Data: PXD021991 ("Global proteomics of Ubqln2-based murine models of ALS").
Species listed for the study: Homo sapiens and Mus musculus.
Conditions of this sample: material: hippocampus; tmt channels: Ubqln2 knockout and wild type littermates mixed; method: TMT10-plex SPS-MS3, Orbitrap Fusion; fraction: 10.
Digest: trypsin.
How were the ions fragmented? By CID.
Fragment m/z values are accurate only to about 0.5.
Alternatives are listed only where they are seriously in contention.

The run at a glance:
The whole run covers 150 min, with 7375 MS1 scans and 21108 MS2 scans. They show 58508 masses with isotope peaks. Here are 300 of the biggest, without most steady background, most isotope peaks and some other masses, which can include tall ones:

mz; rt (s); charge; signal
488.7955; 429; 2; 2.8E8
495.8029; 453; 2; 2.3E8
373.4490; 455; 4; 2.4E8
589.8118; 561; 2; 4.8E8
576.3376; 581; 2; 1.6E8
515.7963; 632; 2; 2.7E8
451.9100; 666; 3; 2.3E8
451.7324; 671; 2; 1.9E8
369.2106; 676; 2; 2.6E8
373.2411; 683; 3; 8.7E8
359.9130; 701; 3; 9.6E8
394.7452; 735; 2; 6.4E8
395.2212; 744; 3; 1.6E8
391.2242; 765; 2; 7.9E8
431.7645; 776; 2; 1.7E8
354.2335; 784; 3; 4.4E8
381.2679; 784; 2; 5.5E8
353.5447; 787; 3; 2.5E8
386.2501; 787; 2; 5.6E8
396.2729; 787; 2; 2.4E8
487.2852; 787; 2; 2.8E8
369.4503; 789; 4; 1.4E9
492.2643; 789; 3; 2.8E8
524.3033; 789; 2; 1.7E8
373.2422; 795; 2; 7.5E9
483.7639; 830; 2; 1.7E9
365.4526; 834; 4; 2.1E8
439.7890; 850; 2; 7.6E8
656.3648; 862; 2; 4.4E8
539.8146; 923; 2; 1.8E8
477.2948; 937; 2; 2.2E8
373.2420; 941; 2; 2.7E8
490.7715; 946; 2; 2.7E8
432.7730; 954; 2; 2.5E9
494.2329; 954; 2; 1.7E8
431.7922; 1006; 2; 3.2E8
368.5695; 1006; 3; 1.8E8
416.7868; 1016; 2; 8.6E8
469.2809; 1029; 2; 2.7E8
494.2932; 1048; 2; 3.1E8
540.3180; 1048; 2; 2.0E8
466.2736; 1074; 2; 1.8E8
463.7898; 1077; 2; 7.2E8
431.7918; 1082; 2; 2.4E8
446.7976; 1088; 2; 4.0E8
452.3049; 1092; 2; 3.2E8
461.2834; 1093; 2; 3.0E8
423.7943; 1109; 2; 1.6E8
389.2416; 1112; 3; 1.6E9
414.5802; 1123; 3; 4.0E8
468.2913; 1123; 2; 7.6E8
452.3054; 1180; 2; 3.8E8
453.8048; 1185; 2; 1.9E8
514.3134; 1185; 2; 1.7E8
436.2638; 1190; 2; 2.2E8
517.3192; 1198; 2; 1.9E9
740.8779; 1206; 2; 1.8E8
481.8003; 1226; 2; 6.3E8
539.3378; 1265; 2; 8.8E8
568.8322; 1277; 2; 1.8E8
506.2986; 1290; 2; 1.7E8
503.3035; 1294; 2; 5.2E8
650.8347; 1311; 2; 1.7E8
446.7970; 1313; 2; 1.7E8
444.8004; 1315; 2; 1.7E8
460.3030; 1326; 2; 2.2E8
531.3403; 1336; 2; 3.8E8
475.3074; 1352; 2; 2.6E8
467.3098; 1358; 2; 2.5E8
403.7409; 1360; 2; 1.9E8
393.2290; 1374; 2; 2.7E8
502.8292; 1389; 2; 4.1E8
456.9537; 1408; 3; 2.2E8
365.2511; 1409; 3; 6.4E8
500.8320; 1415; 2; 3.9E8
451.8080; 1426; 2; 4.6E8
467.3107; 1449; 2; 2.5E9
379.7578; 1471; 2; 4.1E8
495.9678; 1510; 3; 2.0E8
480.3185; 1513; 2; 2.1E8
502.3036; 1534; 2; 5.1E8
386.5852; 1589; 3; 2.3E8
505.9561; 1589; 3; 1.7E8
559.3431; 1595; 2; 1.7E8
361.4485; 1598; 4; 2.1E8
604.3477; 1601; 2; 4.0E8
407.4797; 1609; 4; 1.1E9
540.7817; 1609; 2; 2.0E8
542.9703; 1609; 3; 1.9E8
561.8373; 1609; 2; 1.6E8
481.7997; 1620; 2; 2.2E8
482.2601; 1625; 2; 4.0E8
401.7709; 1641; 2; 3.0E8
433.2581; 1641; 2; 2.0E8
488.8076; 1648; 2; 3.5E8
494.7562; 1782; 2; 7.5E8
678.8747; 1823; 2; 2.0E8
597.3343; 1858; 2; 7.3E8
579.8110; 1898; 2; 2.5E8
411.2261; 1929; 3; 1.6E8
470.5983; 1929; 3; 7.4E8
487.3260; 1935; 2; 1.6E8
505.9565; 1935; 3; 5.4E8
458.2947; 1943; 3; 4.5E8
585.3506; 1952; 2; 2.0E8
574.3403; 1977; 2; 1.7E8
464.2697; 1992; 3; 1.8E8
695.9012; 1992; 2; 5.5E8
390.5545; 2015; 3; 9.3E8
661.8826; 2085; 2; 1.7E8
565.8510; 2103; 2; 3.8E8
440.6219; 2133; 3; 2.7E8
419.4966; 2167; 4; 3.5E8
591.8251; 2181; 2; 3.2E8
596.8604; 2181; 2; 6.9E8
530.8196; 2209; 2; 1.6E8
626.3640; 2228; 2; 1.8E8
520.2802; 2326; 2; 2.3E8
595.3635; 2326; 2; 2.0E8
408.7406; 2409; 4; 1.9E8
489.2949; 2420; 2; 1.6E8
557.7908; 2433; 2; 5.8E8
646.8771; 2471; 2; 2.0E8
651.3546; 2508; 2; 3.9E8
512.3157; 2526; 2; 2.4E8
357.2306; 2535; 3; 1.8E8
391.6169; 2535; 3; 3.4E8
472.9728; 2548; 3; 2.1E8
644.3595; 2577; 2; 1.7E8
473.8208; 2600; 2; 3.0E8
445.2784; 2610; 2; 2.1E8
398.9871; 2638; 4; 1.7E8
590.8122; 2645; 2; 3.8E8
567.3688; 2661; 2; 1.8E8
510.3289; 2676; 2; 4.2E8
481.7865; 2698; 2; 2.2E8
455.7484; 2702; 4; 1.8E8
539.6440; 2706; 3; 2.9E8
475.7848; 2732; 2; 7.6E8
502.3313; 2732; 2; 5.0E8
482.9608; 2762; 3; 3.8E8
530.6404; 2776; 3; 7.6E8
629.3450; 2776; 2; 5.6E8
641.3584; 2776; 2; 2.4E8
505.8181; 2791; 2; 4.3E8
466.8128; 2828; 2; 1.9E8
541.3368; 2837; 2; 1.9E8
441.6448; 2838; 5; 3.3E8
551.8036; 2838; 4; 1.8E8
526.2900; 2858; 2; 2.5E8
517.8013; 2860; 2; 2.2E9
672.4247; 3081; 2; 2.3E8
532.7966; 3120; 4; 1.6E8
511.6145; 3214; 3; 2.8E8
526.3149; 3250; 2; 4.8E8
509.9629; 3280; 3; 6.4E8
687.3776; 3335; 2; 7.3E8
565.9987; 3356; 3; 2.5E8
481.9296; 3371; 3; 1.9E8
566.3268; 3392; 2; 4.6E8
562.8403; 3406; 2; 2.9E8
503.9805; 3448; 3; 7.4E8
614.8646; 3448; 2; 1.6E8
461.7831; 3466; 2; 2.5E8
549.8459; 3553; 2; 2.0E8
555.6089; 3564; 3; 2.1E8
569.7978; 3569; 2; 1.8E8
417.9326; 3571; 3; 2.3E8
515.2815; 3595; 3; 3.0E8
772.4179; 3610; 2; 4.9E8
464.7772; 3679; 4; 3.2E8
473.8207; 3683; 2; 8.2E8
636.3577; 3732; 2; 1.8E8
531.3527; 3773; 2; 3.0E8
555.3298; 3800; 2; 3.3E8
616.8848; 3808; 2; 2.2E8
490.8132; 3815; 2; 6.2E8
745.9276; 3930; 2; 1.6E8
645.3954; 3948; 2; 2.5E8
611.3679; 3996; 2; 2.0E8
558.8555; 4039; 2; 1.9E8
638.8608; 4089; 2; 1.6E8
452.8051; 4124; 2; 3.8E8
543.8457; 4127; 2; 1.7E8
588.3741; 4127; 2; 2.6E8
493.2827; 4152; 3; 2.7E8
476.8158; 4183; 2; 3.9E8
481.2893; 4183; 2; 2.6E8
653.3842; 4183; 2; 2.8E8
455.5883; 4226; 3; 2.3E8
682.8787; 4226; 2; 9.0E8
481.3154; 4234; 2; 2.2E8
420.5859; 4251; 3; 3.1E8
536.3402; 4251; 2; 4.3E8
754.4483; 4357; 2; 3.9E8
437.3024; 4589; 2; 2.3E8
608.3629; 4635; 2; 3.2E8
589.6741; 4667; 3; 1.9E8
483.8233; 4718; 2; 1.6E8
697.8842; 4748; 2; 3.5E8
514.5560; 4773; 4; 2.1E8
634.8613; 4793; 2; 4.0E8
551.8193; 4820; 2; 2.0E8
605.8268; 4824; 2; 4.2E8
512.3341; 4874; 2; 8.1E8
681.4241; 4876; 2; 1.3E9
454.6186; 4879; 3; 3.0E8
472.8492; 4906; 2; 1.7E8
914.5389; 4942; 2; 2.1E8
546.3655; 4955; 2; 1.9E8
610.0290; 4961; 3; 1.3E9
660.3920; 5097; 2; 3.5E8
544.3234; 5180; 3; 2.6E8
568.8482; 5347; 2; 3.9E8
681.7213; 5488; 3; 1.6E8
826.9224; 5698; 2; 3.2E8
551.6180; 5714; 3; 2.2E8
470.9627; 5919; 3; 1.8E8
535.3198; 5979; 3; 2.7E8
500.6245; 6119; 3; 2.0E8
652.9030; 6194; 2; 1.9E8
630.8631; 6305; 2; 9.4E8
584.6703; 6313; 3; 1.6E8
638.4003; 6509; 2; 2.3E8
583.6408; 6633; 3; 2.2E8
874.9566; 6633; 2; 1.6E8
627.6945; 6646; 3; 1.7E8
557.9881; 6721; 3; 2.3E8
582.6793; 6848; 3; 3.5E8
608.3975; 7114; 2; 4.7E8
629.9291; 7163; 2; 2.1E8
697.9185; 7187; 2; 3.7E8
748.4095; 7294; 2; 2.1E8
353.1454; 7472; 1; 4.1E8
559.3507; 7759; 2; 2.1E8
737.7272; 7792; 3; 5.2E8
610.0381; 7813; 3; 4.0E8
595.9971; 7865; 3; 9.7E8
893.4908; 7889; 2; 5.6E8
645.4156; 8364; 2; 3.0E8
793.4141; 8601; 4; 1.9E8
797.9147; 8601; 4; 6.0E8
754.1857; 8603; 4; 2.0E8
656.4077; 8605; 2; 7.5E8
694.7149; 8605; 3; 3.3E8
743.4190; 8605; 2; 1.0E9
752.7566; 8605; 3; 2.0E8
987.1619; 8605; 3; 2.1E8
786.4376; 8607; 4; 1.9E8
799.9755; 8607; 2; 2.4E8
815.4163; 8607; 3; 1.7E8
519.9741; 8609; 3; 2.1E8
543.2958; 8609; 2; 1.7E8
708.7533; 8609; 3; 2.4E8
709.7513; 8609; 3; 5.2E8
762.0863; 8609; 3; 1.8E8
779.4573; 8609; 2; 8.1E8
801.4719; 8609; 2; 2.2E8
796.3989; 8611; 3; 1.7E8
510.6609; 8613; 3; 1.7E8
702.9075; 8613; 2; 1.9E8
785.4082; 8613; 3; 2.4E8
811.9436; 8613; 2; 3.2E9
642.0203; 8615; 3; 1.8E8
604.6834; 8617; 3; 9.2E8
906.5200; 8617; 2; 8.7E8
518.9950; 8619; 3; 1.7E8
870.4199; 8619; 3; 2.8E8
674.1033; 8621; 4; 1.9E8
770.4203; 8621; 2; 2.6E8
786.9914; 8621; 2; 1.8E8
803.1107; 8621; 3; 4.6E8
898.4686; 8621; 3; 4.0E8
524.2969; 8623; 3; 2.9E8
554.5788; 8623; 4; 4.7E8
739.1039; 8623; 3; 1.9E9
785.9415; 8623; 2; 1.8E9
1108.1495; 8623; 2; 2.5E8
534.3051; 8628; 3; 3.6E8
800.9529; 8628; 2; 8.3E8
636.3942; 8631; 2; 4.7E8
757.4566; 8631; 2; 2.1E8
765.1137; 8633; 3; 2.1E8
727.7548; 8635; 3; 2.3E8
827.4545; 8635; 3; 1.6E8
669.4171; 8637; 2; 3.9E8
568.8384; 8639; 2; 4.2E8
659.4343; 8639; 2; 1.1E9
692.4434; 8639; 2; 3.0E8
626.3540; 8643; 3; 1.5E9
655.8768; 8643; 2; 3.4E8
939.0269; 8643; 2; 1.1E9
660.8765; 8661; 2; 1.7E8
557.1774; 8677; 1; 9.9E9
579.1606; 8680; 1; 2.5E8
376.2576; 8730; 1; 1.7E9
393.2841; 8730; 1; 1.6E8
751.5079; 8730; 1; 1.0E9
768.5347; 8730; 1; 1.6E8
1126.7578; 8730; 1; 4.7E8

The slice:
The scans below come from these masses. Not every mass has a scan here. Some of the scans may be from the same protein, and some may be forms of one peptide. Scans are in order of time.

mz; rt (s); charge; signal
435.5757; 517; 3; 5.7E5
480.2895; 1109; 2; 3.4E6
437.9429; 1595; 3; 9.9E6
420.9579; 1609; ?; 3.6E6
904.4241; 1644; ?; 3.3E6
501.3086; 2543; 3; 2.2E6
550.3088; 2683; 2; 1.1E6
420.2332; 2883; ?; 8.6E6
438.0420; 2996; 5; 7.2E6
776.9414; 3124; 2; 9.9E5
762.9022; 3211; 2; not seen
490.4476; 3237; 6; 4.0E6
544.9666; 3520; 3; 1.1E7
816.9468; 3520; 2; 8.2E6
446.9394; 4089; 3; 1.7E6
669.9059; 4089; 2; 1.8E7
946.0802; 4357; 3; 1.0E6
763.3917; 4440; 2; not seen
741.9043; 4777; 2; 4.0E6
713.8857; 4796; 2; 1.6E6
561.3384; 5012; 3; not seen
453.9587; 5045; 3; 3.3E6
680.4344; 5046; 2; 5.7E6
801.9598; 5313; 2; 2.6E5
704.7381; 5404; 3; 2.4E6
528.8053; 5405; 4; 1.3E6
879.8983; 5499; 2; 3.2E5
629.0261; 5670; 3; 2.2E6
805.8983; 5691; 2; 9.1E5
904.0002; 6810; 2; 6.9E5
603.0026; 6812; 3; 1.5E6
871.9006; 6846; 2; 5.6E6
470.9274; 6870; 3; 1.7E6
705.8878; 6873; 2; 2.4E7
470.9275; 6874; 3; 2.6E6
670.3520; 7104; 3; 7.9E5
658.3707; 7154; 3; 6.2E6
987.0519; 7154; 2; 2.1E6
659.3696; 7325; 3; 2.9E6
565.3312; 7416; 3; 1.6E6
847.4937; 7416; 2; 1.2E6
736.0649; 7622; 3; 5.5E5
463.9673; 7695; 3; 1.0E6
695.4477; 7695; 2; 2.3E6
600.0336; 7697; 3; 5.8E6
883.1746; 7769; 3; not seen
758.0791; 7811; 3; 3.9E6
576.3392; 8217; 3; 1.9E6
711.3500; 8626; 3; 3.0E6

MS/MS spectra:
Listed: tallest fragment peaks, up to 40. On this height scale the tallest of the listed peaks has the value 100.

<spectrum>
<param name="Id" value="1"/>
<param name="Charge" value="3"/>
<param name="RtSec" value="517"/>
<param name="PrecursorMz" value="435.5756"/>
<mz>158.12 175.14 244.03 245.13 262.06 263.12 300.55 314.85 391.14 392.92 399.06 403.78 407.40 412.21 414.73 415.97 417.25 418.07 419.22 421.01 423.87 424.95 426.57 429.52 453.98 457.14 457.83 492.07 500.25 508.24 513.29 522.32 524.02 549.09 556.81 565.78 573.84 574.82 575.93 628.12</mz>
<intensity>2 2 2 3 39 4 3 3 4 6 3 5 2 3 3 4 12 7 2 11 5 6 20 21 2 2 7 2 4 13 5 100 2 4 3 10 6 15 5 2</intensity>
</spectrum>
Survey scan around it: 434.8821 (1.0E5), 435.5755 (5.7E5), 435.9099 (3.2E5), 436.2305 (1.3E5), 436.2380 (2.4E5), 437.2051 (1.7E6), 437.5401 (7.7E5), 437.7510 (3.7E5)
Matches:
1) (tmt)-LREQGTESR (confidence 90%)
Labelled peaks: 175.14 = y1; 262.06 = y2; 391.14 = y3; 492.07 = y4; 549.09 = y5; 403.78 = y7^2+; 522.32 = b7^2+; 565.78 = b8^2+; 244.03 = y2-H2O; 429.52 = prec-H2O^3+

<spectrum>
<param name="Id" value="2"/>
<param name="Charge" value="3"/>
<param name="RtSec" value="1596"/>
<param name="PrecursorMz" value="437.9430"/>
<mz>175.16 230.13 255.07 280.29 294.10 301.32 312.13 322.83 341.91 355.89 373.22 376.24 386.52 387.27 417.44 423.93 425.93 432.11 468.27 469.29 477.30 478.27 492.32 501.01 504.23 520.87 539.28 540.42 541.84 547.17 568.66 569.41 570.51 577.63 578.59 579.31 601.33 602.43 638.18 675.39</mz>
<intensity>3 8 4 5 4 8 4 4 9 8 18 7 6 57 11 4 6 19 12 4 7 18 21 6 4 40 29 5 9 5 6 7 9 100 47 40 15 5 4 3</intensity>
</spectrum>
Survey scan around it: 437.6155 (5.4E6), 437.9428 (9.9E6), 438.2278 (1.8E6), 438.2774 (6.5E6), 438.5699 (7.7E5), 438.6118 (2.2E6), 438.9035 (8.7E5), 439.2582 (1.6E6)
Matches:
1) (tmt)-K(tmt)GEPLGPR (confidence 80%)
Labelled peaks: 175.16 = y1; 539.28 = y5; 387.27 = b3^2+; 492.32 = b5^2+; 520.87 = b6^2+; 569.41 = b7^2+; 312.13 = y3-NH3; 432.11 = prec-H2O^3+; 540.42 = y5 M+1

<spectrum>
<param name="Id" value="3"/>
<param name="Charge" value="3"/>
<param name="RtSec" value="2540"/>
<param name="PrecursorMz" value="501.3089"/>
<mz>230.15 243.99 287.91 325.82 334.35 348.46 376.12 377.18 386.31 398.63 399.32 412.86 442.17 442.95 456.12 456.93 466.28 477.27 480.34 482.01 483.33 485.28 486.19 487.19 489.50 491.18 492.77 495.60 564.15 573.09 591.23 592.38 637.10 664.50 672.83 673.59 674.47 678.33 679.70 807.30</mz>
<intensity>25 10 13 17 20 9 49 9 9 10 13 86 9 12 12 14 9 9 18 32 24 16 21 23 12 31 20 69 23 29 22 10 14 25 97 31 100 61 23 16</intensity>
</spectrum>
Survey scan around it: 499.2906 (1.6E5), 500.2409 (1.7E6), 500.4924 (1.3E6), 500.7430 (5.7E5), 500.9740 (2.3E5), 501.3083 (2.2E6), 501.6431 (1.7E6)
Matches:
1) (tmt)-RLPVESSQK(tmt) (confidence 99%)
Labelled peaks: 376.12 = y1; 591.23 = y3; 678.33 = y4; 807.30 = y5; 386.31 = b1; 348.46 = b4^2+; 412.86 = b5^2+; 456.12 = b6^2+; 564.15 = b8^2+; 486.19 = y2-H2O; 487.19 = y2-NH3; 495.60 = prec-H2O^3+; 377.18 = y1 M+1; 592.38 = y3 M+1

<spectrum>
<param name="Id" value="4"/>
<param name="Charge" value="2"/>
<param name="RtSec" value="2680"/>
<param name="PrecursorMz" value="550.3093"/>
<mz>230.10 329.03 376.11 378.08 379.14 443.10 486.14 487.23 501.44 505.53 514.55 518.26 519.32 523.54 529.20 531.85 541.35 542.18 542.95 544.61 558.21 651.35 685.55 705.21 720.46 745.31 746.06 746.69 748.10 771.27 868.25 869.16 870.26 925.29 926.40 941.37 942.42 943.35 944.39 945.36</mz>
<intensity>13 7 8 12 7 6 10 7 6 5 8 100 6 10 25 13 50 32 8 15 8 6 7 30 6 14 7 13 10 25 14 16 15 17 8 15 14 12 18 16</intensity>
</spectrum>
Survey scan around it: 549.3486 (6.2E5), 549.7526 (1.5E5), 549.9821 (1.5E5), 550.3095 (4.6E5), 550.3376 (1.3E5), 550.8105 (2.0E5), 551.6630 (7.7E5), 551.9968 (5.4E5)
Matches:
1) (tmt)-VNVYYGR (confidence 98%)
Labelled peaks: 558.21 = y4; 771.27 = y6; 329.03 = b1; 443.10 = b2; 705.21 = b4; 868.25 = b5; 925.29 = b6; 378.08 = y3-NH3; 541.35 = prec-H2O^2+; 926.40 = b6 M+1

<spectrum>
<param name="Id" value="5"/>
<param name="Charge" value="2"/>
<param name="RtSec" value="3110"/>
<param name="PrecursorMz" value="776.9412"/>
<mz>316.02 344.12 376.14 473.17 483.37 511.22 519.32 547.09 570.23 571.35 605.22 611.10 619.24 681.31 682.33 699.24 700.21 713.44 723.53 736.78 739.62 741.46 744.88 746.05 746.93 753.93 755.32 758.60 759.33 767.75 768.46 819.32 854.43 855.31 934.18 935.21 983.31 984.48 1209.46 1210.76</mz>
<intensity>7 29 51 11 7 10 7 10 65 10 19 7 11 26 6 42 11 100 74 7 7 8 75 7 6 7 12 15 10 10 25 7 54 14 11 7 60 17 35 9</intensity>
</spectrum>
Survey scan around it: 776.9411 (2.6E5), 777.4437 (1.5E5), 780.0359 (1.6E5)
Matches:
1) (tmt)-NPGIQDEPPK(tmt) (confidence 99%)
Labelled peaks: 376.14 = y1; 473.17 = y2; 570.23 = y3; 699.24 = y4; 1209.46 = y9; 605.22 = y9^2+; 344.12 = b1; 611.10 = b4; 854.43 = b6; 983.31 = b7; 681.31 = y4-H2O; 519.32 = y7-H2O^2+; 316.02 = a1; 767.75 = prec-H2O^2+; 571.35 = y3 M+1; 700.21 = y4 M+1; 855.31 = b6 M+1; 984.48 = b7 M+1

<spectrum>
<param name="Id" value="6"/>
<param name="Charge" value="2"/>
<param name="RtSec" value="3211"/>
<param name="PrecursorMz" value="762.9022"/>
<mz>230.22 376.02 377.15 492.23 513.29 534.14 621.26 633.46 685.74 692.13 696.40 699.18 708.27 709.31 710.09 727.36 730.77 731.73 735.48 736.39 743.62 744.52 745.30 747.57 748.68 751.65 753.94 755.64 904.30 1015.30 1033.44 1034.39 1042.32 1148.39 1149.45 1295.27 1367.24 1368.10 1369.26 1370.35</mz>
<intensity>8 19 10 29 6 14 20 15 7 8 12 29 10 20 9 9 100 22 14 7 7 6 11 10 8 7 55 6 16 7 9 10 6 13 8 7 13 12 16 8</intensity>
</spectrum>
Matches:
1) (tmt)-FDESGPESAK(tmt) (confidence 99%)
Labelled peaks: 534.14 = y3; 904.30 = y7; 1033.44 = y8; 1148.39 = y9; 377.15 = b1; 492.23 = b2; 621.26 = b3; 708.27 = b4; 1149.45 = b9; 1015.30 = y8-H2O; 753.94 = prec-H2O^2+

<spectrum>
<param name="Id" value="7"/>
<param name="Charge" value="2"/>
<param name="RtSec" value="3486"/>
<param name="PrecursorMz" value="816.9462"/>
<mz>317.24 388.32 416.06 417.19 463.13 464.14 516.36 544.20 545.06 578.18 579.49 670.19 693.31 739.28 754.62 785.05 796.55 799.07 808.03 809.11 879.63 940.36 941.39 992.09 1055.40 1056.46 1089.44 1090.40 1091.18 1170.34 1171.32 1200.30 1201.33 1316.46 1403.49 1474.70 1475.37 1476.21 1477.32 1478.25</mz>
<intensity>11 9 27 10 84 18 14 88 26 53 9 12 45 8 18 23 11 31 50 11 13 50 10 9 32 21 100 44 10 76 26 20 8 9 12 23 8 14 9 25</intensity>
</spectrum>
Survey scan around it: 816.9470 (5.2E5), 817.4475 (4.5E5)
Matches:
1) (tmt)-SVQPLADDDSK(tmt) (confidence 99%)
Labelled peaks: 463.13 = y2; 578.18 = y3; 693.31 = y4; 1089.44 = y8; 1316.46 = y10; 317.24 = b1; 416.06 = b2; 544.20 = b3; 940.36 = b7; 1055.40 = b8; 1170.34 = b9; 1200.30 = y9-NH3; 388.32 = a2; 516.36 = a3; 808.03 = prec-H2O^2+; 417.19 = b2 M+1; 464.14 = y2 M+1; 545.06 = b3 M+1; 941.39 = b7 M+1; 1056.46 = b8 M+1; 1090.40 = y8 M+1; 1171.32 = b9 M+1; 1201.33 = y9-NH3 M+1

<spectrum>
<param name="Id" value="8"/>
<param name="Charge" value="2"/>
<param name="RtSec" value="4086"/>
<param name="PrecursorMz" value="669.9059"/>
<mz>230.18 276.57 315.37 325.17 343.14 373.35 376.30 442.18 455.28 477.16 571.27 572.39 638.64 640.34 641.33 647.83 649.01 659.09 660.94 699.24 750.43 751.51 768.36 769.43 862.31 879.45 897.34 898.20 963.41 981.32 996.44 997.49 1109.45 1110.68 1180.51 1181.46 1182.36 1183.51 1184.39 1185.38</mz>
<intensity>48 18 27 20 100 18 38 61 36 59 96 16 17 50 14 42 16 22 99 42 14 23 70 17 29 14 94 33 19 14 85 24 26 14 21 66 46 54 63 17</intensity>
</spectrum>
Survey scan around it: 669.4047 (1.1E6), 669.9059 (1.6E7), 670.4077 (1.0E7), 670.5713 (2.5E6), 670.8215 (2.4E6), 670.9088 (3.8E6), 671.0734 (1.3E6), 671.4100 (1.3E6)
Matches:
1) (tmt)-LVEQYTK(tmt) (confidence 99%)
Labelled peaks: 376.30 = y1; 477.16 = y2; 640.34 = y3; 768.36 = y4; 897.34 = y5; 996.44 = y6; 343.14 = b1; 442.18 = b2; 571.27 = b3; 699.24 = b4; 862.31 = b5; 963.41 = b6; 750.43 = y4-H2O; 879.45 = y5-H2O; 660.94 = prec-H2O^2+; 572.39 = b3 M+1; 641.33 = y3 M+1; 769.43 = y4 M+1; 898.20 = y5 M+1; 997.49 = y6 M+1

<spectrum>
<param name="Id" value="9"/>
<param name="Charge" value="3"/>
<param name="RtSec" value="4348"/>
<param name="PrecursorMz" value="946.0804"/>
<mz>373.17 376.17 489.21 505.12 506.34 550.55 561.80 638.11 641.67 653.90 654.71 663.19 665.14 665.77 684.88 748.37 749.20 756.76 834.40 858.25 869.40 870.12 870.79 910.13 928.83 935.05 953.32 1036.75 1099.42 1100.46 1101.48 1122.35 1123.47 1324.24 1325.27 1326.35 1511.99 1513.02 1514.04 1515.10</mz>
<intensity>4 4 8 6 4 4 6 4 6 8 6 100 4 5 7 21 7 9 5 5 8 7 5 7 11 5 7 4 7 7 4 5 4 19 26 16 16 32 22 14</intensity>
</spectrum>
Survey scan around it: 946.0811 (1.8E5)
Matches:
1) (tmt)-C(cam)VC(cam)GQC(cam)QC(cam)TEPGAFGETC(cam)EK(tmt) (confidence 90%)
Labelled peaks: 376.17 = y1; 505.12 = y2; 665.14 = y3; 1099.42 = y7; 663.19 = y10^2+; 489.21 = b2; 834.40 = b5; 1122.35 = b7; 756.76 = b10^2+; 869.40 = b13^2+; 653.90 = y10-H2O^2+; 1123.47 = b7 M+1

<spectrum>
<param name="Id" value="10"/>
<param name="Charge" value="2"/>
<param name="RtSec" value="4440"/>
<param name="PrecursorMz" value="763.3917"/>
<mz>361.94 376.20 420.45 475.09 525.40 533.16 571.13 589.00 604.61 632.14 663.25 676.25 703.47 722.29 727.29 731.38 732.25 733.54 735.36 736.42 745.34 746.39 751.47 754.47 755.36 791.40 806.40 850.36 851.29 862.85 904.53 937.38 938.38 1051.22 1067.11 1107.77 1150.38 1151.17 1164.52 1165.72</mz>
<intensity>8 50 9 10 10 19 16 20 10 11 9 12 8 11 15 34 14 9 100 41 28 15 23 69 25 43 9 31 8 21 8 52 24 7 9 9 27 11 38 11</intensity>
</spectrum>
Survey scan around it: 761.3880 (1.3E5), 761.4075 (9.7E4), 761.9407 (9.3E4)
Matches:
1) M(ox)DVGGLSDPYVK(tmt) (confidence 99%)
Labelled peaks: 376.20 = y1; 475.09 = y2; 735.36 = y4; 850.36 = y5; 937.38 = y6; 1164.52 = y9; 361.94 = b3; 589.00 = b6; 676.25 = b7; 791.40 = b8; 1051.22 = b10; 1150.38 = b11; 571.13 = b6-H2O; 754.47 = prec-H2O^2+; 736.42 = y4 M+1; 851.29 = y5 M+1; 938.38 = y6 M+1

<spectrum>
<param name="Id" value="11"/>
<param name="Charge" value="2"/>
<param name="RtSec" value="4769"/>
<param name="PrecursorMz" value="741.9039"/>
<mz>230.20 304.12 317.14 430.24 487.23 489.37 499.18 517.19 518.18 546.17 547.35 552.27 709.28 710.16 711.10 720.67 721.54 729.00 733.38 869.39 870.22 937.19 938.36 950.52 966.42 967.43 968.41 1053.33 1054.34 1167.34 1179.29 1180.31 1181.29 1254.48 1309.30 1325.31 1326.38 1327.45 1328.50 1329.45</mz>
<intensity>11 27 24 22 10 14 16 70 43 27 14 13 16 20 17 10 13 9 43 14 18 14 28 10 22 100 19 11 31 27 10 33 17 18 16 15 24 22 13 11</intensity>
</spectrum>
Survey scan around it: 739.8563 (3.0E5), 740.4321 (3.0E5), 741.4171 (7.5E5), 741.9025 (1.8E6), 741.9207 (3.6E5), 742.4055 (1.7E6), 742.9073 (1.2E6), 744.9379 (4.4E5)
Matches:
1) (tmt)-SLSPPPELEER (confidence 99%)
Labelled peaks: 304.12 = y2; 546.17 = y4; 869.39 = y7; 966.42 = y8; 1053.33 = y9; 317.14 = b1; 430.24 = b2; 517.19 = b3; 499.18 = b3-H2O; 489.37 = a3

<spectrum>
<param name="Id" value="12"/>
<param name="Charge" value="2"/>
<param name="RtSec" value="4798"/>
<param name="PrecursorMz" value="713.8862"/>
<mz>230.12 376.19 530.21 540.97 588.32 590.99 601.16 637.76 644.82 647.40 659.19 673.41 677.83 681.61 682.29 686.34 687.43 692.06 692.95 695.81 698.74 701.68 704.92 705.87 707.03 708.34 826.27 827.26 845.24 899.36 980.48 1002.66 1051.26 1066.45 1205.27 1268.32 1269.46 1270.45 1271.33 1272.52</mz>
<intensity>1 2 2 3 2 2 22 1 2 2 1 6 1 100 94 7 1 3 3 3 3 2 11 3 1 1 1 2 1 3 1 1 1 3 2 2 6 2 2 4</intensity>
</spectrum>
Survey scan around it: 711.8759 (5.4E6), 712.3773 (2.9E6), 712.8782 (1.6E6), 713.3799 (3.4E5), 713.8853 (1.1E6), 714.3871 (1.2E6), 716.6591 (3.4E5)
Matches:
1) (tmt)-MNLMNM(ox)AK(tmt) (confidence 55%)
2) (tmt)-MNLM(ox)NMAK(tmt) (confidence 35%)
The site of the modification is ambiguous.
Labelled peaks (best match): 376.19 = y1; 1066.45 = y7; 980.48 = b6; 704.92 = prec-H2O^2+

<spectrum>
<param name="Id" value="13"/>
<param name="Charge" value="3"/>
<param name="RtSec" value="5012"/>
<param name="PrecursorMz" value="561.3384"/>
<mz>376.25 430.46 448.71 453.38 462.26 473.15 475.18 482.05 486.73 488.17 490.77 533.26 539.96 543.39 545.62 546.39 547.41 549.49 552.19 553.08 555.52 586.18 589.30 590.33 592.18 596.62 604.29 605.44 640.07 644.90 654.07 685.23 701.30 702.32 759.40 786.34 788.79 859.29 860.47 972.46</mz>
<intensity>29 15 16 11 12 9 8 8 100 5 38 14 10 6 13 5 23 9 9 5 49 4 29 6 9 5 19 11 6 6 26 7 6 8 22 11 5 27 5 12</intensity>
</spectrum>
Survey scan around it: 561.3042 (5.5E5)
Matches:
1) (tmt)-QDLVTHGINVK(tmt) (confidence 99%)
Labelled peaks: 376.25 = y1; 475.18 = y2; 589.30 = y3; 702.32 = y4; 759.40 = y5; 448.71 = y6^2+; 473.15 = b2; 586.18 = b3; 786.34 = b5; 462.26 = b6^2+; 490.77 = b7^2+; 547.41 = b8^2+; 604.29 = b9^2+; 453.38 = b6-H2O^2+; 644.90 = b10-H2O^2+; 654.07 = b10^2+ or y10-H2O^2+; 555.52 = prec-H2O^3+; 590.33 = y3 M+1

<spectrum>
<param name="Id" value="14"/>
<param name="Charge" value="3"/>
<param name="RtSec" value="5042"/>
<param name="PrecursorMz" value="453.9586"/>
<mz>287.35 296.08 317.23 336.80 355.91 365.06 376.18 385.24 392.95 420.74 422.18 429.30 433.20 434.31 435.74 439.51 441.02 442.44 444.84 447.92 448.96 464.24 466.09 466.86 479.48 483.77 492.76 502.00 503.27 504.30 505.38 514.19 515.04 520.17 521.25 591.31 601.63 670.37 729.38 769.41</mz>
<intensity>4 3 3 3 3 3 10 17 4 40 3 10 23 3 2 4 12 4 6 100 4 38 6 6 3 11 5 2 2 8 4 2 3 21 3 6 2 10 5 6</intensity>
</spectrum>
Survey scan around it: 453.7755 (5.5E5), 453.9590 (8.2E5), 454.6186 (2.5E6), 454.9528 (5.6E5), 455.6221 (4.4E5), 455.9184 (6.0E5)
Matches:
1) (tmt)-EVIVVASGK(tmt) (confidence 99%)
Labelled peaks: 376.18 = y1; 433.20 = y2; 520.17 = y3; 591.31 = y4; 296.08 = y4^2+; 670.37 = b4; 769.41 = b5; 385.24 = b5^2+; 420.74 = b6^2+; 464.24 = b7^2+; 503.27 = y3-NH3; 483.77 = b8-H2O^2+; 447.92 = prec-H2O^3+; 434.31 = y2 M+1; 521.25 = y3 M+1

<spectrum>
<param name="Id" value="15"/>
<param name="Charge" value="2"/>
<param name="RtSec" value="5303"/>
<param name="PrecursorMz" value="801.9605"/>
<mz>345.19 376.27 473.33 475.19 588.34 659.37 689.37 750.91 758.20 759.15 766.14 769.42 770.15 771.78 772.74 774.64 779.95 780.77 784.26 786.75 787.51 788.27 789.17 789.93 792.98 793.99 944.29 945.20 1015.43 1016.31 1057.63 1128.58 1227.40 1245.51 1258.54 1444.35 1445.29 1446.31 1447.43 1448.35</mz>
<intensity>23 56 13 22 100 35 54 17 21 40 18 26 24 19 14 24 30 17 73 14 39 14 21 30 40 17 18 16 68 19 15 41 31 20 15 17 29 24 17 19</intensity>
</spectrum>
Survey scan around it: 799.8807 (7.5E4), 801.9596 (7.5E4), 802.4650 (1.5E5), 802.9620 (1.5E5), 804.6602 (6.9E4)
Matches:
1) (tmt)-DQDLNEALVK(tmt) (confidence 99%)
Labelled peaks: 376.27 = y1; 475.19 = y2; 659.37 = y4; 1258.54 = y9; 345.19 = b1; 473.33 = b2; 944.29 = b6; 1128.58 = b8; 1227.40 = b9; 588.34 = y3 or b3; 1015.43 = y7 or b7; 792.98 = prec-H2O^2+

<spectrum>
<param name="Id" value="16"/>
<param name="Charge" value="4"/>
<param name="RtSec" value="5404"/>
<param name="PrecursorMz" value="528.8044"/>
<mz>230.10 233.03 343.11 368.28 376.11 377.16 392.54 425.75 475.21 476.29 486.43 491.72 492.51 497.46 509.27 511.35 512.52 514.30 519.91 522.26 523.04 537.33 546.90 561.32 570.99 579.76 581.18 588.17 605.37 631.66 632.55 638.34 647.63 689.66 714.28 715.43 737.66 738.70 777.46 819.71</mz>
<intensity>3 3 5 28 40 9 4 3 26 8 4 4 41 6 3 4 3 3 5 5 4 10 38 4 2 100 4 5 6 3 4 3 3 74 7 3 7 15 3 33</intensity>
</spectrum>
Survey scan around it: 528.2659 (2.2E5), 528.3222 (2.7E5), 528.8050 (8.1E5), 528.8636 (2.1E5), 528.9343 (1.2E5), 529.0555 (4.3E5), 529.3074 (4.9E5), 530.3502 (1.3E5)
Matches:
1) (tmt)-K(tmt)M(ox)DVGGLSDPYVK(tmt) (confidence 95%)
Labelled peaks: 376.11 = y1; 475.21 = y2; 638.34 = y3; 689.66 = b9^2+; 819.71 = b11^2+; 377.16 = y1 M+1; 476.29 = y2 M+1

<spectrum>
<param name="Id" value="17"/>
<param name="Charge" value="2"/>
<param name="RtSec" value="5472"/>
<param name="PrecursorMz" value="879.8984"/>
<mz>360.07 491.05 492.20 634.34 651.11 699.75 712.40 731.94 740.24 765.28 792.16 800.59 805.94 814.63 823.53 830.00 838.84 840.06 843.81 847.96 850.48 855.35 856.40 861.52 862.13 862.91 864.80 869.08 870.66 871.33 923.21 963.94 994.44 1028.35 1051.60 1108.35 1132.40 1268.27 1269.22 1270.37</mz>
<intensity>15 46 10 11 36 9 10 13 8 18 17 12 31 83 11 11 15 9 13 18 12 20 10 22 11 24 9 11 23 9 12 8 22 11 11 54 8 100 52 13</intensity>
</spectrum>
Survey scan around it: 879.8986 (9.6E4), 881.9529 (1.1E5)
Matches:
1) (tmt)-M(ox)TTTDQANC(cam)PDFL (confidence 90%)
Labelled peaks: 491.05 = y4; 651.11 = y5; 765.28 = y6; 923.21 = b6; 994.44 = b7; 1108.35 = b8; 1268.27 = b9; 870.66 = prec-H2O^2+; 492.20 = y4 M+1; 1269.22 = b9 M+1

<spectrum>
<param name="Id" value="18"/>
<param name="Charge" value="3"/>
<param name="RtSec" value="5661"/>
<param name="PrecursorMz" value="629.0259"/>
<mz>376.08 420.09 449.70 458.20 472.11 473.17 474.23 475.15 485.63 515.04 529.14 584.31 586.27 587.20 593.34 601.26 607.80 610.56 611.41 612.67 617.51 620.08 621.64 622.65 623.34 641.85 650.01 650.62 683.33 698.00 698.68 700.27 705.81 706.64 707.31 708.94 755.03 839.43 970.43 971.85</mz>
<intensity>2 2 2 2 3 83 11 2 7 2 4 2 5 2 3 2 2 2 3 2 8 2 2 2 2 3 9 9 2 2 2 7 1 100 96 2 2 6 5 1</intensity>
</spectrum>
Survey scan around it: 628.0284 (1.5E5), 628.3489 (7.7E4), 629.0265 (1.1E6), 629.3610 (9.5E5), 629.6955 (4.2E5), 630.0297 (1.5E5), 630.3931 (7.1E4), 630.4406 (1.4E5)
Matches:
1) (tmt)-PSSQPIMSQNLPK(tmt) (confidence 99%)
Labelled peaks: 376.08 = y1; 473.17 = y2; 586.27 = y3; 700.27 = y4; 458.20 = y6^2+; 839.43 = b6; 420.09 = b6^2+; 970.43 = b7; 485.63 = b7^2+; 529.14 = b8^2+; 593.34 = b9^2+; 650.01 = b10^2+; 706.64 = b11^2+; 584.31 = b9-H2O^2+; 601.26 = a4; 474.23 = y2 M+1; 587.20 = y3 M+1

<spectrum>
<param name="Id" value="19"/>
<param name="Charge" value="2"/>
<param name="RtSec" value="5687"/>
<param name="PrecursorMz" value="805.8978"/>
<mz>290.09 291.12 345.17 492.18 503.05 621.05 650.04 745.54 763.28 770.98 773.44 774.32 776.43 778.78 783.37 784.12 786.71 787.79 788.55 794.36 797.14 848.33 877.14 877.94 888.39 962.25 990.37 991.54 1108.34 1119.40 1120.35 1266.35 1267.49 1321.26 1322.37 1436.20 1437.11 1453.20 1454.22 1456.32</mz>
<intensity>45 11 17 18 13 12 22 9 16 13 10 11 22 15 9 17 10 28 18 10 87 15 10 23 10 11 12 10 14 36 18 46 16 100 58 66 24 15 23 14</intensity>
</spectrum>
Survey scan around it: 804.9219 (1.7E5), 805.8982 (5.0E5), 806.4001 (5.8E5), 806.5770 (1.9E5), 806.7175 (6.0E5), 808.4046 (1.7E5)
Matches:
1) (tmt)-DGTFLNLESDDR (confidence 99%)
Labelled peaks: 290.09 = y2; 492.18 = y4; 621.05 = y5; 848.33 = y7; 1108.34 = y9; 1266.35 = y11; 345.17 = b1; 503.05 = b3; 650.04 = b4; 763.28 = b5; 877.14 = b6; 990.37 = b7; 1119.40 = b8; 1321.26 = b10; 797.14 = prec-H2O^2+; 1120.35 = b8 M+1; 1267.49 = y11 M+1; 1322.37 = b10 M+1

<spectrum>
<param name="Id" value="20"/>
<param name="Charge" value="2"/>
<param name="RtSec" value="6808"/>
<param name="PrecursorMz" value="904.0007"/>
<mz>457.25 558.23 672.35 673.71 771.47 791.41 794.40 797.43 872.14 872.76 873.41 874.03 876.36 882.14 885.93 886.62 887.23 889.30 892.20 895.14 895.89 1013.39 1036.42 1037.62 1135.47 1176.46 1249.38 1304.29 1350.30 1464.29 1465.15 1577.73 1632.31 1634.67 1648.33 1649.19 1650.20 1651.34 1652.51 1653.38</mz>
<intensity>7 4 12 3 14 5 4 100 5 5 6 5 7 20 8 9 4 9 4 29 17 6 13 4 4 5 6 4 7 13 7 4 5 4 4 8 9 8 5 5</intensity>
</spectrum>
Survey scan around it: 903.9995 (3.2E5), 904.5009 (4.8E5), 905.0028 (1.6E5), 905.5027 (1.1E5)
Matches:
1) (tmt)-LNTNVELYQSLQR (confidence 99%)
Labelled peaks: 794.40 = y6; 1036.42 = y8; 1135.47 = y9; 1249.38 = y10; 1464.29 = y12; 457.25 = b2; 558.23 = b3; 672.35 = b4; 771.47 = b5; 1013.39 = b7; 1176.46 = b8; 889.30 = y7-H2O; 882.14 = b6-H2O; 895.14 = prec-H2O^2+; 895.89 = prec-NH3^2+; 1037.62 = y8 M+1; 1465.15 = y12 M+1

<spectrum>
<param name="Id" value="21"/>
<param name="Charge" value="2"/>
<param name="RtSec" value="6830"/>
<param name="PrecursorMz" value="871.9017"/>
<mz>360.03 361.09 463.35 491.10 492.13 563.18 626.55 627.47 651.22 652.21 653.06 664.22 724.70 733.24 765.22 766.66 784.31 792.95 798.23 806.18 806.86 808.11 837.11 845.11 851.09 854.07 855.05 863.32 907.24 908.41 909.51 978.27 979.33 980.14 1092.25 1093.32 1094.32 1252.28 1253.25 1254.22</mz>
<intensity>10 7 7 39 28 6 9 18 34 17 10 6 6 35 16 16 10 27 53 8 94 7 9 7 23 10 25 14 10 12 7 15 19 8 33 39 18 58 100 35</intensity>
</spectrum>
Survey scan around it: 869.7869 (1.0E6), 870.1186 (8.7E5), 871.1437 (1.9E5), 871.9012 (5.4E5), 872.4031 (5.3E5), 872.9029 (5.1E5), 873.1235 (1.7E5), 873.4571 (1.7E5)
Compared with scan 17, this peptide measures about 15.99 Da lighter. The peaks in common include scan 17's y4, y5 and y6. Shifted by that mass: scan 17's b6 to 907.24, b7 to 978.27, b8 to 1092.25, b9 to 1252.28.
Matches:
1) (tmt)-MTTTDQANC(cam)PDFL (confidence 99%)
Labelled peaks: 491.10 = y4; 651.22 = y5; 765.22 = y6; 563.18 = b3; 664.22 = b4; 907.24 = b6; 978.27 = b7; 1092.25 = b8; 1252.28 = b9; 652.21 = y5 M+1

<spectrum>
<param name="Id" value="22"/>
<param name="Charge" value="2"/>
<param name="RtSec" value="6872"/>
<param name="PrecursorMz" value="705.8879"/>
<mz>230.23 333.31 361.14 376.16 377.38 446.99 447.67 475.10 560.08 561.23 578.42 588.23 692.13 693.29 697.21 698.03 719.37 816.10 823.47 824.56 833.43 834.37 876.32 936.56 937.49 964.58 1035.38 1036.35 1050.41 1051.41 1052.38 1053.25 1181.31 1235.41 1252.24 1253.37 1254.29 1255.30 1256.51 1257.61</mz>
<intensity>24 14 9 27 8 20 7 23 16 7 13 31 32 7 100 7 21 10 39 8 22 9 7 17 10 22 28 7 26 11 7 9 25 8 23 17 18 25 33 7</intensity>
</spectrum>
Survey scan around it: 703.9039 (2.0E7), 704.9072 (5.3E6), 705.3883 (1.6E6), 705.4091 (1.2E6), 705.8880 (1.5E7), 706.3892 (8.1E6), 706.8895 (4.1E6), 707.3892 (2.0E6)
Matches:
1) (tmt)-MNLMNMAK(tmt) (confidence 99%)
Labelled peaks: 376.16 = y1; 578.42 = y3; 692.13 = y4; 823.47 = y5; 936.56 = y6; 1050.41 = y7; 361.14 = b1; 475.10 = b2; 588.23 = b3; 719.37 = b4; 833.43 = b5; 964.58 = b6; 1035.38 = b7; 333.31 = a1; 446.99 = y2 or a2; 560.08 = a3 or y3-H2O; 697.21 = prec-H2O^2+; 693.29 = y4 M+1; 824.56 = y5 M+1; 834.37 = b5 M+1; 937.49 = y6 M+1; 1036.35 = b7 M+1; 1051.41 = y7 M+1

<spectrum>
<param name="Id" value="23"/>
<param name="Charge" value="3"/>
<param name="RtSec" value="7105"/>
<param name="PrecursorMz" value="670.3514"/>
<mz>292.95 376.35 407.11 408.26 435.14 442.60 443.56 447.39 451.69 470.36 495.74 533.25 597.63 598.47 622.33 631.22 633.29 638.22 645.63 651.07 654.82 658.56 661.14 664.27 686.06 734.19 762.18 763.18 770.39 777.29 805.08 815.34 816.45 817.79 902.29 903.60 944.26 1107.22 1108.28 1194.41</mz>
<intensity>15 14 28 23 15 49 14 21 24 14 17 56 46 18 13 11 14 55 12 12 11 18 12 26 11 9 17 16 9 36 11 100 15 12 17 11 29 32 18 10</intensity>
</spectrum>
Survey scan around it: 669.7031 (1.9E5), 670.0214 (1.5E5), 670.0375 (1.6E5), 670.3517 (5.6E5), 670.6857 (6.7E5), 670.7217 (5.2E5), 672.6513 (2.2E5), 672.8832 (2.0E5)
Matches:
1) (tmt)-AATSAVTAYEPLDSLDR (confidence 90%)
Labelled peaks: 815.34 = y7; 944.26 = y8; 1107.22 = y9; 631.22 = b5; 902.29 = b8; 451.69 = b8^2+; 533.25 = b9^2+; 1194.41 = b10; 597.63 = b10^2+; 442.60 = b8-H2O^2+; 664.27 = prec-H2O^3+; 816.45 = y7 M+1; 1108.28 = y9 M+1

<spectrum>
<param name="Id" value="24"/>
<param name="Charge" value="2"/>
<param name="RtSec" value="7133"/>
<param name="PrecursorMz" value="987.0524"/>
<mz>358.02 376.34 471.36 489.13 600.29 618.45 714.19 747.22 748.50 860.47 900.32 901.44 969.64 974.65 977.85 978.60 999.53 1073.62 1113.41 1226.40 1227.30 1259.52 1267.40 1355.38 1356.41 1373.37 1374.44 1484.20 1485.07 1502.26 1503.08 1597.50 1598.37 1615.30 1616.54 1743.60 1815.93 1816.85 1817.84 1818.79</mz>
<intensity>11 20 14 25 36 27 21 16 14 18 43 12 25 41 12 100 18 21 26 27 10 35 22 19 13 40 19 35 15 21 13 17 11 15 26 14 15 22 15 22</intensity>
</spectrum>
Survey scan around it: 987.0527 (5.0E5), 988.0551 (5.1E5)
Matches:
1) (tmt)-QLENGEVNIEELK(tmt) (confidence 99%)
Labelled peaks: 376.34 = y1; 489.13 = y2; 618.45 = y3; 747.22 = y4; 860.47 = y5; 974.65 = y6; 1073.62 = y7; 1259.52 = y9; 1373.37 = y10; 358.02 = b1; 471.36 = b2; 600.29 = b3; 714.19 = b4; 900.32 = b6; 999.53 = b7; 1113.41 = b8; 1226.40 = b9; 1355.38 = b10; 1597.50 = b12; 977.85 = prec-H2O^2+; 901.44 = b6 M+1; 1227.30 = b9 M+1; 1356.41 = b10 M+1; 1374.44 = y10 M+1; 1598.37 = b12 M+1

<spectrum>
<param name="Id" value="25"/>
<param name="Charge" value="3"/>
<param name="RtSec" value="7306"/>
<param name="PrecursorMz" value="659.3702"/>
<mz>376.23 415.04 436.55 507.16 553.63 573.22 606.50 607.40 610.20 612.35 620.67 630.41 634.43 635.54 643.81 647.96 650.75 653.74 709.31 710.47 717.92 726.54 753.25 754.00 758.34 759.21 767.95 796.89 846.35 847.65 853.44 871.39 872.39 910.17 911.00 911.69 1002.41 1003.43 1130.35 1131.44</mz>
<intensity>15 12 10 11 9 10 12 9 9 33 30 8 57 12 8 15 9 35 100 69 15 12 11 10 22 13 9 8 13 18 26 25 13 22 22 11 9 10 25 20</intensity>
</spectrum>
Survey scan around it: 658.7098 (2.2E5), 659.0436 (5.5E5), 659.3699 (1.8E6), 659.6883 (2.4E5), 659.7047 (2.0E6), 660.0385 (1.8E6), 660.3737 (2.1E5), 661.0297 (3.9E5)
Matches:
1) (tmt)-TLEGQLMQHPGLGIPR (confidence 99%)
Labelled peaks: 612.35 = y6; 709.31 = y7; 846.35 = y8; 553.63 = y10^2+; 610.20 = y11^2+; 573.22 = b3; 758.34 = b5; 871.39 = b6; 1002.41 = b7; 1130.35 = b8; 634.43 = b9^2+; 767.95 = b12^2+; 796.89 = b13^2+; 853.44 = b6-H2O or b14^2+; 759.21 = b5 M+1; 872.39 = b6 M+1; 1131.44 = b8 M+1

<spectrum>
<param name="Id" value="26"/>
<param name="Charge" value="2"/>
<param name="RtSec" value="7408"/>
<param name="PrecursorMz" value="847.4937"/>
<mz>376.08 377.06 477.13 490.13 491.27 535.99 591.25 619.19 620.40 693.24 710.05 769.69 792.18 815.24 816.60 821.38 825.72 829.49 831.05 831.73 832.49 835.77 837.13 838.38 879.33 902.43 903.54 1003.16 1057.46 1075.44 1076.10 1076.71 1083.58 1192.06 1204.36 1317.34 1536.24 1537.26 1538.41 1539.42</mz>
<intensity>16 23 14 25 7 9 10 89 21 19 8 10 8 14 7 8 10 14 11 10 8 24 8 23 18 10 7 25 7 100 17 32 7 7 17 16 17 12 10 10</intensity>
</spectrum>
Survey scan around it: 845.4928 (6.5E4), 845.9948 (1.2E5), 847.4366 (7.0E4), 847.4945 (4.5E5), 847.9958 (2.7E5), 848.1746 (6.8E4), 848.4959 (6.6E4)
Matches:
1) (tmt)-FLEPVSVSETK(tmt) (confidence 99%)
Labelled peaks: 376.08 = y1; 477.13 = y2; 693.24 = y4; 792.18 = y5; 879.33 = y6; 1075.44 = y8; 1204.36 = y9; 377.06 = b1; 490.13 = b2; 619.19 = b3; 815.24 = b5; 902.43 = b6; 1057.46 = y8-H2O; 591.25 = a3; 838.38 = prec-H2O^2+; 491.27 = b2 M+1; 903.54 = b6 M+1

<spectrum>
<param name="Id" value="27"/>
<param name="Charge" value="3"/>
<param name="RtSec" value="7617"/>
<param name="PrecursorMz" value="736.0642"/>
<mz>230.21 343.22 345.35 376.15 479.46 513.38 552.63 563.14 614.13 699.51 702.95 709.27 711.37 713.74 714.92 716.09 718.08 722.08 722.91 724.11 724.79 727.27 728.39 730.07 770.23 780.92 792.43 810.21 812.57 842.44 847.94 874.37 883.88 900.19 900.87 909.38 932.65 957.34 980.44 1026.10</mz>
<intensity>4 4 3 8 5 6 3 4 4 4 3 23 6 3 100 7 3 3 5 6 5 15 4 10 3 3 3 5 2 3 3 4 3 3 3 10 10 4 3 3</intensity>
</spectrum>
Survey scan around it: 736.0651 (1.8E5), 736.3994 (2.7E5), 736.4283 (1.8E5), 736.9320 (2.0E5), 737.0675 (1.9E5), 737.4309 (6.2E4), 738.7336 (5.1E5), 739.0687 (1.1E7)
Matches:
1) (tmt)-LPAAEVM(ox)FC(cam)TLNTHK(tmt) (confidence 99%)
Labelled peaks: 376.15 = y1; 513.38 = y2; 883.88 = y13^2+; 932.65 = y14^2+; 343.22 = b1; 957.34 = b7; 792.43 = b6-H2O; 730.07 = prec-H2O^3+

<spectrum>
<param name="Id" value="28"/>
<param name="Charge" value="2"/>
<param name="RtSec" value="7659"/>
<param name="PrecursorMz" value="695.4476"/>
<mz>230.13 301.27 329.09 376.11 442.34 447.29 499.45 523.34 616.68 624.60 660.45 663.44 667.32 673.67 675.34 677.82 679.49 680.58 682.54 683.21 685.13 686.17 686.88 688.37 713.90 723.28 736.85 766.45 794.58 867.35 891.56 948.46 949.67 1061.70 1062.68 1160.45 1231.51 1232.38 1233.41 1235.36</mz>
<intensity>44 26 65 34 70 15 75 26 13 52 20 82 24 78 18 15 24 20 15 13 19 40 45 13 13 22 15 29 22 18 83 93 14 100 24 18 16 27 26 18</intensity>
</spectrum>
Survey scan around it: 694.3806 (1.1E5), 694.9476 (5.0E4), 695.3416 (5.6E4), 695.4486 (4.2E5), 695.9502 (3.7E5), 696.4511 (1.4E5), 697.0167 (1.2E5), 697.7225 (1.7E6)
Matches:
1) (tmt)-VLGPAVTFK(tmt) (confidence 99%)
Labelled peaks: 376.11 = y1; 523.34 = y2; 624.60 = y3; 723.28 = y4; 794.58 = y5; 891.56 = y6; 948.46 = y7; 1061.70 = y8; 329.09 = b1; 442.34 = b2; 499.45 = b3; 667.32 = b5; 766.45 = b6; 867.35 = b7; 301.27 = a1; 686.17 = prec-H2O^2+; 1062.68 = y8 M+1

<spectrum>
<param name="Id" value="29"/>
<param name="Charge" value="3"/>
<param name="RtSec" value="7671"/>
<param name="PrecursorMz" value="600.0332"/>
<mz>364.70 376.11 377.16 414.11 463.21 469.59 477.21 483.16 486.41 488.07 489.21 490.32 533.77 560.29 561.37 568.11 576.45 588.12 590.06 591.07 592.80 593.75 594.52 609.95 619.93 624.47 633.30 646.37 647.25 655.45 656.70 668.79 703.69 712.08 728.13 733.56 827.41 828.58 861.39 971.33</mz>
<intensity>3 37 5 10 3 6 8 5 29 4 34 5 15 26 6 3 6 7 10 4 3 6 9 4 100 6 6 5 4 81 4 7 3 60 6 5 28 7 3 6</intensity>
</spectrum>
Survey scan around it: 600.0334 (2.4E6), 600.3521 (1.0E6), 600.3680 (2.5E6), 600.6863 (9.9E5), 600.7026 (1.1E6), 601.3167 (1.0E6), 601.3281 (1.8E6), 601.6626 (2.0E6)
Matches:
1) (tmt)-EQIQVPSNLALK(tmt) (confidence 99%)
Labelled peaks: 376.11 = y1; 489.21 = y2; 560.29 = y3; 486.41 = y7^2+; 827.41 = b5; 414.11 = b5^2+; 619.93 = b9^2+; 655.45 = b10^2+; 712.08 = b11^2+; 477.21 = y7-H2O^2+; 377.16 = y1 M+1; 490.32 = y2 M+1; 561.37 = y3 M+1; 828.58 = b5 M+1

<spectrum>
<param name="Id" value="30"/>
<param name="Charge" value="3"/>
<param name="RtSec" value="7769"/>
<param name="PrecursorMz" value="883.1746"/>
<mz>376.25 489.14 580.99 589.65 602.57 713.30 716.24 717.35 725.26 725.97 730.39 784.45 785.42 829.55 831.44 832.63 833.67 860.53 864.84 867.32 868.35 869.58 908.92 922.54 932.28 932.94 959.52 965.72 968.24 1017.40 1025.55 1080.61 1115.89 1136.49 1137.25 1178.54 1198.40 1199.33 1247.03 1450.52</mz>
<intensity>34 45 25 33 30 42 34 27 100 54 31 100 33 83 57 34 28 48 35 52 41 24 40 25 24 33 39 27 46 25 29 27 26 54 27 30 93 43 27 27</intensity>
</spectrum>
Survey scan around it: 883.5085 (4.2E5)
Matches:
1) (tmt)-TSPVVAPTSEPSSPLHTQLLK(tmt) (confidence 99%)
Labelled peaks: 376.25 = y1; 489.14 = y2; 602.57 = y3; 730.39 = y4; 831.44 = y5; 1178.54 = y8; 725.26 = y11^2+; 932.94 = y15^2+; 1017.40 = y17^2+; 1115.89 = y19^2+; 713.30 = b5; 784.45 = b6; 1198.40 = b10; 908.92 = b16^2+; 959.52 = b17^2+; 1136.49 = b20^2+; 589.65 = y14^3+ or y8^2+; 968.24 = y16^2+ or y6; 785.42 = b6 M+1; 832.63 = y5 M+1; 1199.33 = b10 M+1

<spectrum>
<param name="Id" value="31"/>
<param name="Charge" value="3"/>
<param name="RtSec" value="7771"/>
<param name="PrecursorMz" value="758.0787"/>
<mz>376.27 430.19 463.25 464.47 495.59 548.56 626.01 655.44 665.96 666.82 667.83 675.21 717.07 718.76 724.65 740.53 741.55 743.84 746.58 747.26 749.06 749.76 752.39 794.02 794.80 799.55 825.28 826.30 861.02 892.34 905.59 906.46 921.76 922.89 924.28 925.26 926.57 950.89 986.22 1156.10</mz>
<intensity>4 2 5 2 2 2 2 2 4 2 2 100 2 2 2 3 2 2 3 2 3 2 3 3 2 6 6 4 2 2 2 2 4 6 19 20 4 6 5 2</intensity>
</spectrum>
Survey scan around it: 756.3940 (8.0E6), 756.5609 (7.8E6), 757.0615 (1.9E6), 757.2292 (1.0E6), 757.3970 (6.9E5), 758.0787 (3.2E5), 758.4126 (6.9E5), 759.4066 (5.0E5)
Matches:
1) (ac)-MQAGPVQAVPPPPPVATESK(tmt) (confidence 90%)
Labelled peaks: 376.27 = y1; 463.25 = y2; 675.21 = y11^2+; 724.65 = y12^2+; 986.22 = y18^2+; 430.19 = b4; 825.28 = b8; 924.28 = b9; 665.96 = y11-H2O^2+; 826.30 = b8 M+1

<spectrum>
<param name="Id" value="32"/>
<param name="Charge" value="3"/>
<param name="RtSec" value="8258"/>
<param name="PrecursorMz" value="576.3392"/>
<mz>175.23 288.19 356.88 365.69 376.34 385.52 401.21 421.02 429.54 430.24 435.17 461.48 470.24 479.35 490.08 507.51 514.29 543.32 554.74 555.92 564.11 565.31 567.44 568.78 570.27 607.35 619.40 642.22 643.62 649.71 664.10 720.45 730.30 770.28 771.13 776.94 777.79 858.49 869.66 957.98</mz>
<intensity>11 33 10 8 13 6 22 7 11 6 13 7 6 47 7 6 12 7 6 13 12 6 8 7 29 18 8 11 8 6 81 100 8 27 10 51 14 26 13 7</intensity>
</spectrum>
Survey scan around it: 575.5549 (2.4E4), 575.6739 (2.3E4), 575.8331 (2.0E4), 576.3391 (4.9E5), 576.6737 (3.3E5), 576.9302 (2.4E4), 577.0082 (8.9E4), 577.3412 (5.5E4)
Matches:
1) (tmt)-GLNDTQVQQLLLR (confidence 99%)
Labelled peaks: 175.23 = y1; 288.19 = y2; 401.21 = y3; 642.22 = y5; 770.28 = y6; 869.66 = y7; 435.17 = y7^2+; 730.30 = b5; 858.49 = b6; 429.54 = b6^2+; 479.35 = b7^2+; 543.32 = b8^2+; 664.10 = b10^2+; 720.45 = b11^2+; 776.94 = b12^2+; 470.24 = b7-H2O^2+; 514.29 = y4 or b3; 607.35 = y10^2+ or b9^2+; 570.27 = prec-H2O^3+; 771.13 = y6 M+1

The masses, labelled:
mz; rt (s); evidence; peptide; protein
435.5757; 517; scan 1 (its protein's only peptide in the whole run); (tmt)-LREQGTESR; Tmpo (rests on one peptide)
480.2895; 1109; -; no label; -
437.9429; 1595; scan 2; (tmt)-K(tmt)GEPLGPR (uncertain); Arfgef3, if the peptide is right
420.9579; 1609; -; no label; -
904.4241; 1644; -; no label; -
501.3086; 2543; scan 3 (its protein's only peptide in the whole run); (tmt)-RLPVESSQK(tmt); Zc3h11a (rests on one peptide)
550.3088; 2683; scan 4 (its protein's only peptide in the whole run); (tmt)-VNVYYGR; Syt11 (rests on one peptide)
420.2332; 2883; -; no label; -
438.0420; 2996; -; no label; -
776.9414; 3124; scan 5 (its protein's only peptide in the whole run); (tmt)-NPGIQDEPPK(tmt); Nudt18 (rests on one peptide)
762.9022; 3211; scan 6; (tmt)-FDESGPESAK(tmt); Mtmr10
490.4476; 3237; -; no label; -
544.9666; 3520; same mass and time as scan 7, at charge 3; (tmt)-SVQPLADDDSK(tmt); Pde1b
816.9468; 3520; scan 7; (tmt)-SVQPLADDDSK(tmt); Pde1b
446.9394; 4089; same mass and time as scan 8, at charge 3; (tmt)-LVEQYTK(tmt); Sf3a1
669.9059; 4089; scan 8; (tmt)-LVEQYTK(tmt); Sf3a1
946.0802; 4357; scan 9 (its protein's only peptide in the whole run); (tmt)-C(cam)VC(cam)GQC(cam)QC(cam)TEPGAFGETC(cam)EK(tmt); Itgb5 (rests on one peptide)
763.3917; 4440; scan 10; M(ox)DVGGLSDPYVK(tmt); Syt1 (or a close relative)
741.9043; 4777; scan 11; (tmt)-SLSPPPELEER; Tsc2
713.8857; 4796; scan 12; (tmt)-MNLMNM(ox)AK(tmt) (site uncertain); Rufy3
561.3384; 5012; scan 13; (tmt)-QDLVTHGINVK(tmt); Cars2
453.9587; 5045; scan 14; (tmt)-EVIVVASGK(tmt); Nubpl
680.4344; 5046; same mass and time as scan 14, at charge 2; (tmt)-EVIVVASGK(tmt); Nubpl
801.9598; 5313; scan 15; (tmt)-DQDLNEALVK(tmt); Mprip
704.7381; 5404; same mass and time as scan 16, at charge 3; (tmt)-K(tmt)M(ox)DVGGLSDPYVK(tmt); Syt1 (or a close relative)
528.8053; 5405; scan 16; (tmt)-K(tmt)M(ox)DVGGLSDPYVK(tmt); Syt1 (or a close relative)
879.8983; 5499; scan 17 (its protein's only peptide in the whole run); (tmt)-M(ox)TTTDQANC(cam)PDFL; Apod (rests on one peptide)
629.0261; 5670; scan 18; (tmt)-PSSQPIMSQNLPK(tmt); Srgap2
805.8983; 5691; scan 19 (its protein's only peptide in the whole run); (tmt)-DGTFLNLESDDR; Neo1 (rests on one peptide)
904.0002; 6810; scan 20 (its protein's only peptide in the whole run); (tmt)-LNTNVELYQSLQR; Mipep (rests on one peptide)
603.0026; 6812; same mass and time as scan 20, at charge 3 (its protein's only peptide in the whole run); (tmt)-LNTNVELYQSLQR; Mipep (rests on one peptide)
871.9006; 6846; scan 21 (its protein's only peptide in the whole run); (tmt)-MTTTDQANC(cam)PDFL; Apod (rests on one peptide)
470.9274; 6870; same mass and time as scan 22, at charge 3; (tmt)-MNLMNMAK(tmt); Rufy3
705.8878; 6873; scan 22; (tmt)-MNLMNMAK(tmt); Rufy3
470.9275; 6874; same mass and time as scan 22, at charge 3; (tmt)-MNLMNMAK(tmt); Rufy3
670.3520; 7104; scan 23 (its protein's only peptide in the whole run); (tmt)-AATSAVTAYEPLDSLDR; Rbm15 (rests on one peptide)
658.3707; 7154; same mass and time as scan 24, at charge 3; (tmt)-QLENGEVNIEELK(tmt); Pde1b
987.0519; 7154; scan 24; (tmt)-QLENGEVNIEELK(tmt); Pde1b
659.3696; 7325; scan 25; (tmt)-TLEGQLMQHPGLGIPR; Myo18a
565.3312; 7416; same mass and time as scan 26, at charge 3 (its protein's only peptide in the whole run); (tmt)-FLEPVSVSETK(tmt); Amz2 (rests on one peptide)
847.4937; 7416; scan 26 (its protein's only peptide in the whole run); (tmt)-FLEPVSVSETK(tmt); Amz2 (rests on one peptide)
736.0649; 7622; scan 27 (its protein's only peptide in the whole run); (tmt)-LPAAEVM(ox)FC(cam)TLNTHK(tmt); Gipc1 (rests on one peptide)
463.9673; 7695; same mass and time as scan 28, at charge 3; (tmt)-VLGPAVTFK(tmt); Ptprn2
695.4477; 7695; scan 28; (tmt)-VLGPAVTFK(tmt); Ptprn2
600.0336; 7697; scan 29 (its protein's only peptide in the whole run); (tmt)-EQIQVPSNLALK(tmt); Rab33a (rests on one peptide)
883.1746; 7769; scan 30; (tmt)-TSPVVAPTSEPSSPLHTQLLK(tmt); Srgap2
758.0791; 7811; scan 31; (ac)-MQAGPVQAVPPPPPVATESK(tmt); Sf3a1
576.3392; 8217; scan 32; (tmt)-GLNDTQVQQLLLR; Arfgef3
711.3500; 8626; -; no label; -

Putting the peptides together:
- Scans 7 and 24: 2 peptides of Dual specificity calcium/calmodulin-dependent 3',5'-cyclic nucleotide phosphodiesterase 1B (Pde1b, Q01065). These scans cover residues 44-56 and 442-452 of its 535 residues.
- Scans 8 and 31: 2 peptides of Splicing factor 3A subunit 1 (Sf3a1, Q8K4Z5). These scans cover residues 1-20 and 211-217 of its 791 residues.
- Scans 10 and 16: 2 peptides of Synaptotagmin-1 (Syt1, P46096). These scans cover residues 301-313 of its 421 residues. Each could also come from a close relative.
- Scans 18 and 30: 2 peptides of SLIT-ROBO Rho GTPase-activating protein 2 (Srgap2, Q91Z67). These scans cover residues 875-887 and 982-1002 of its 1071 residues.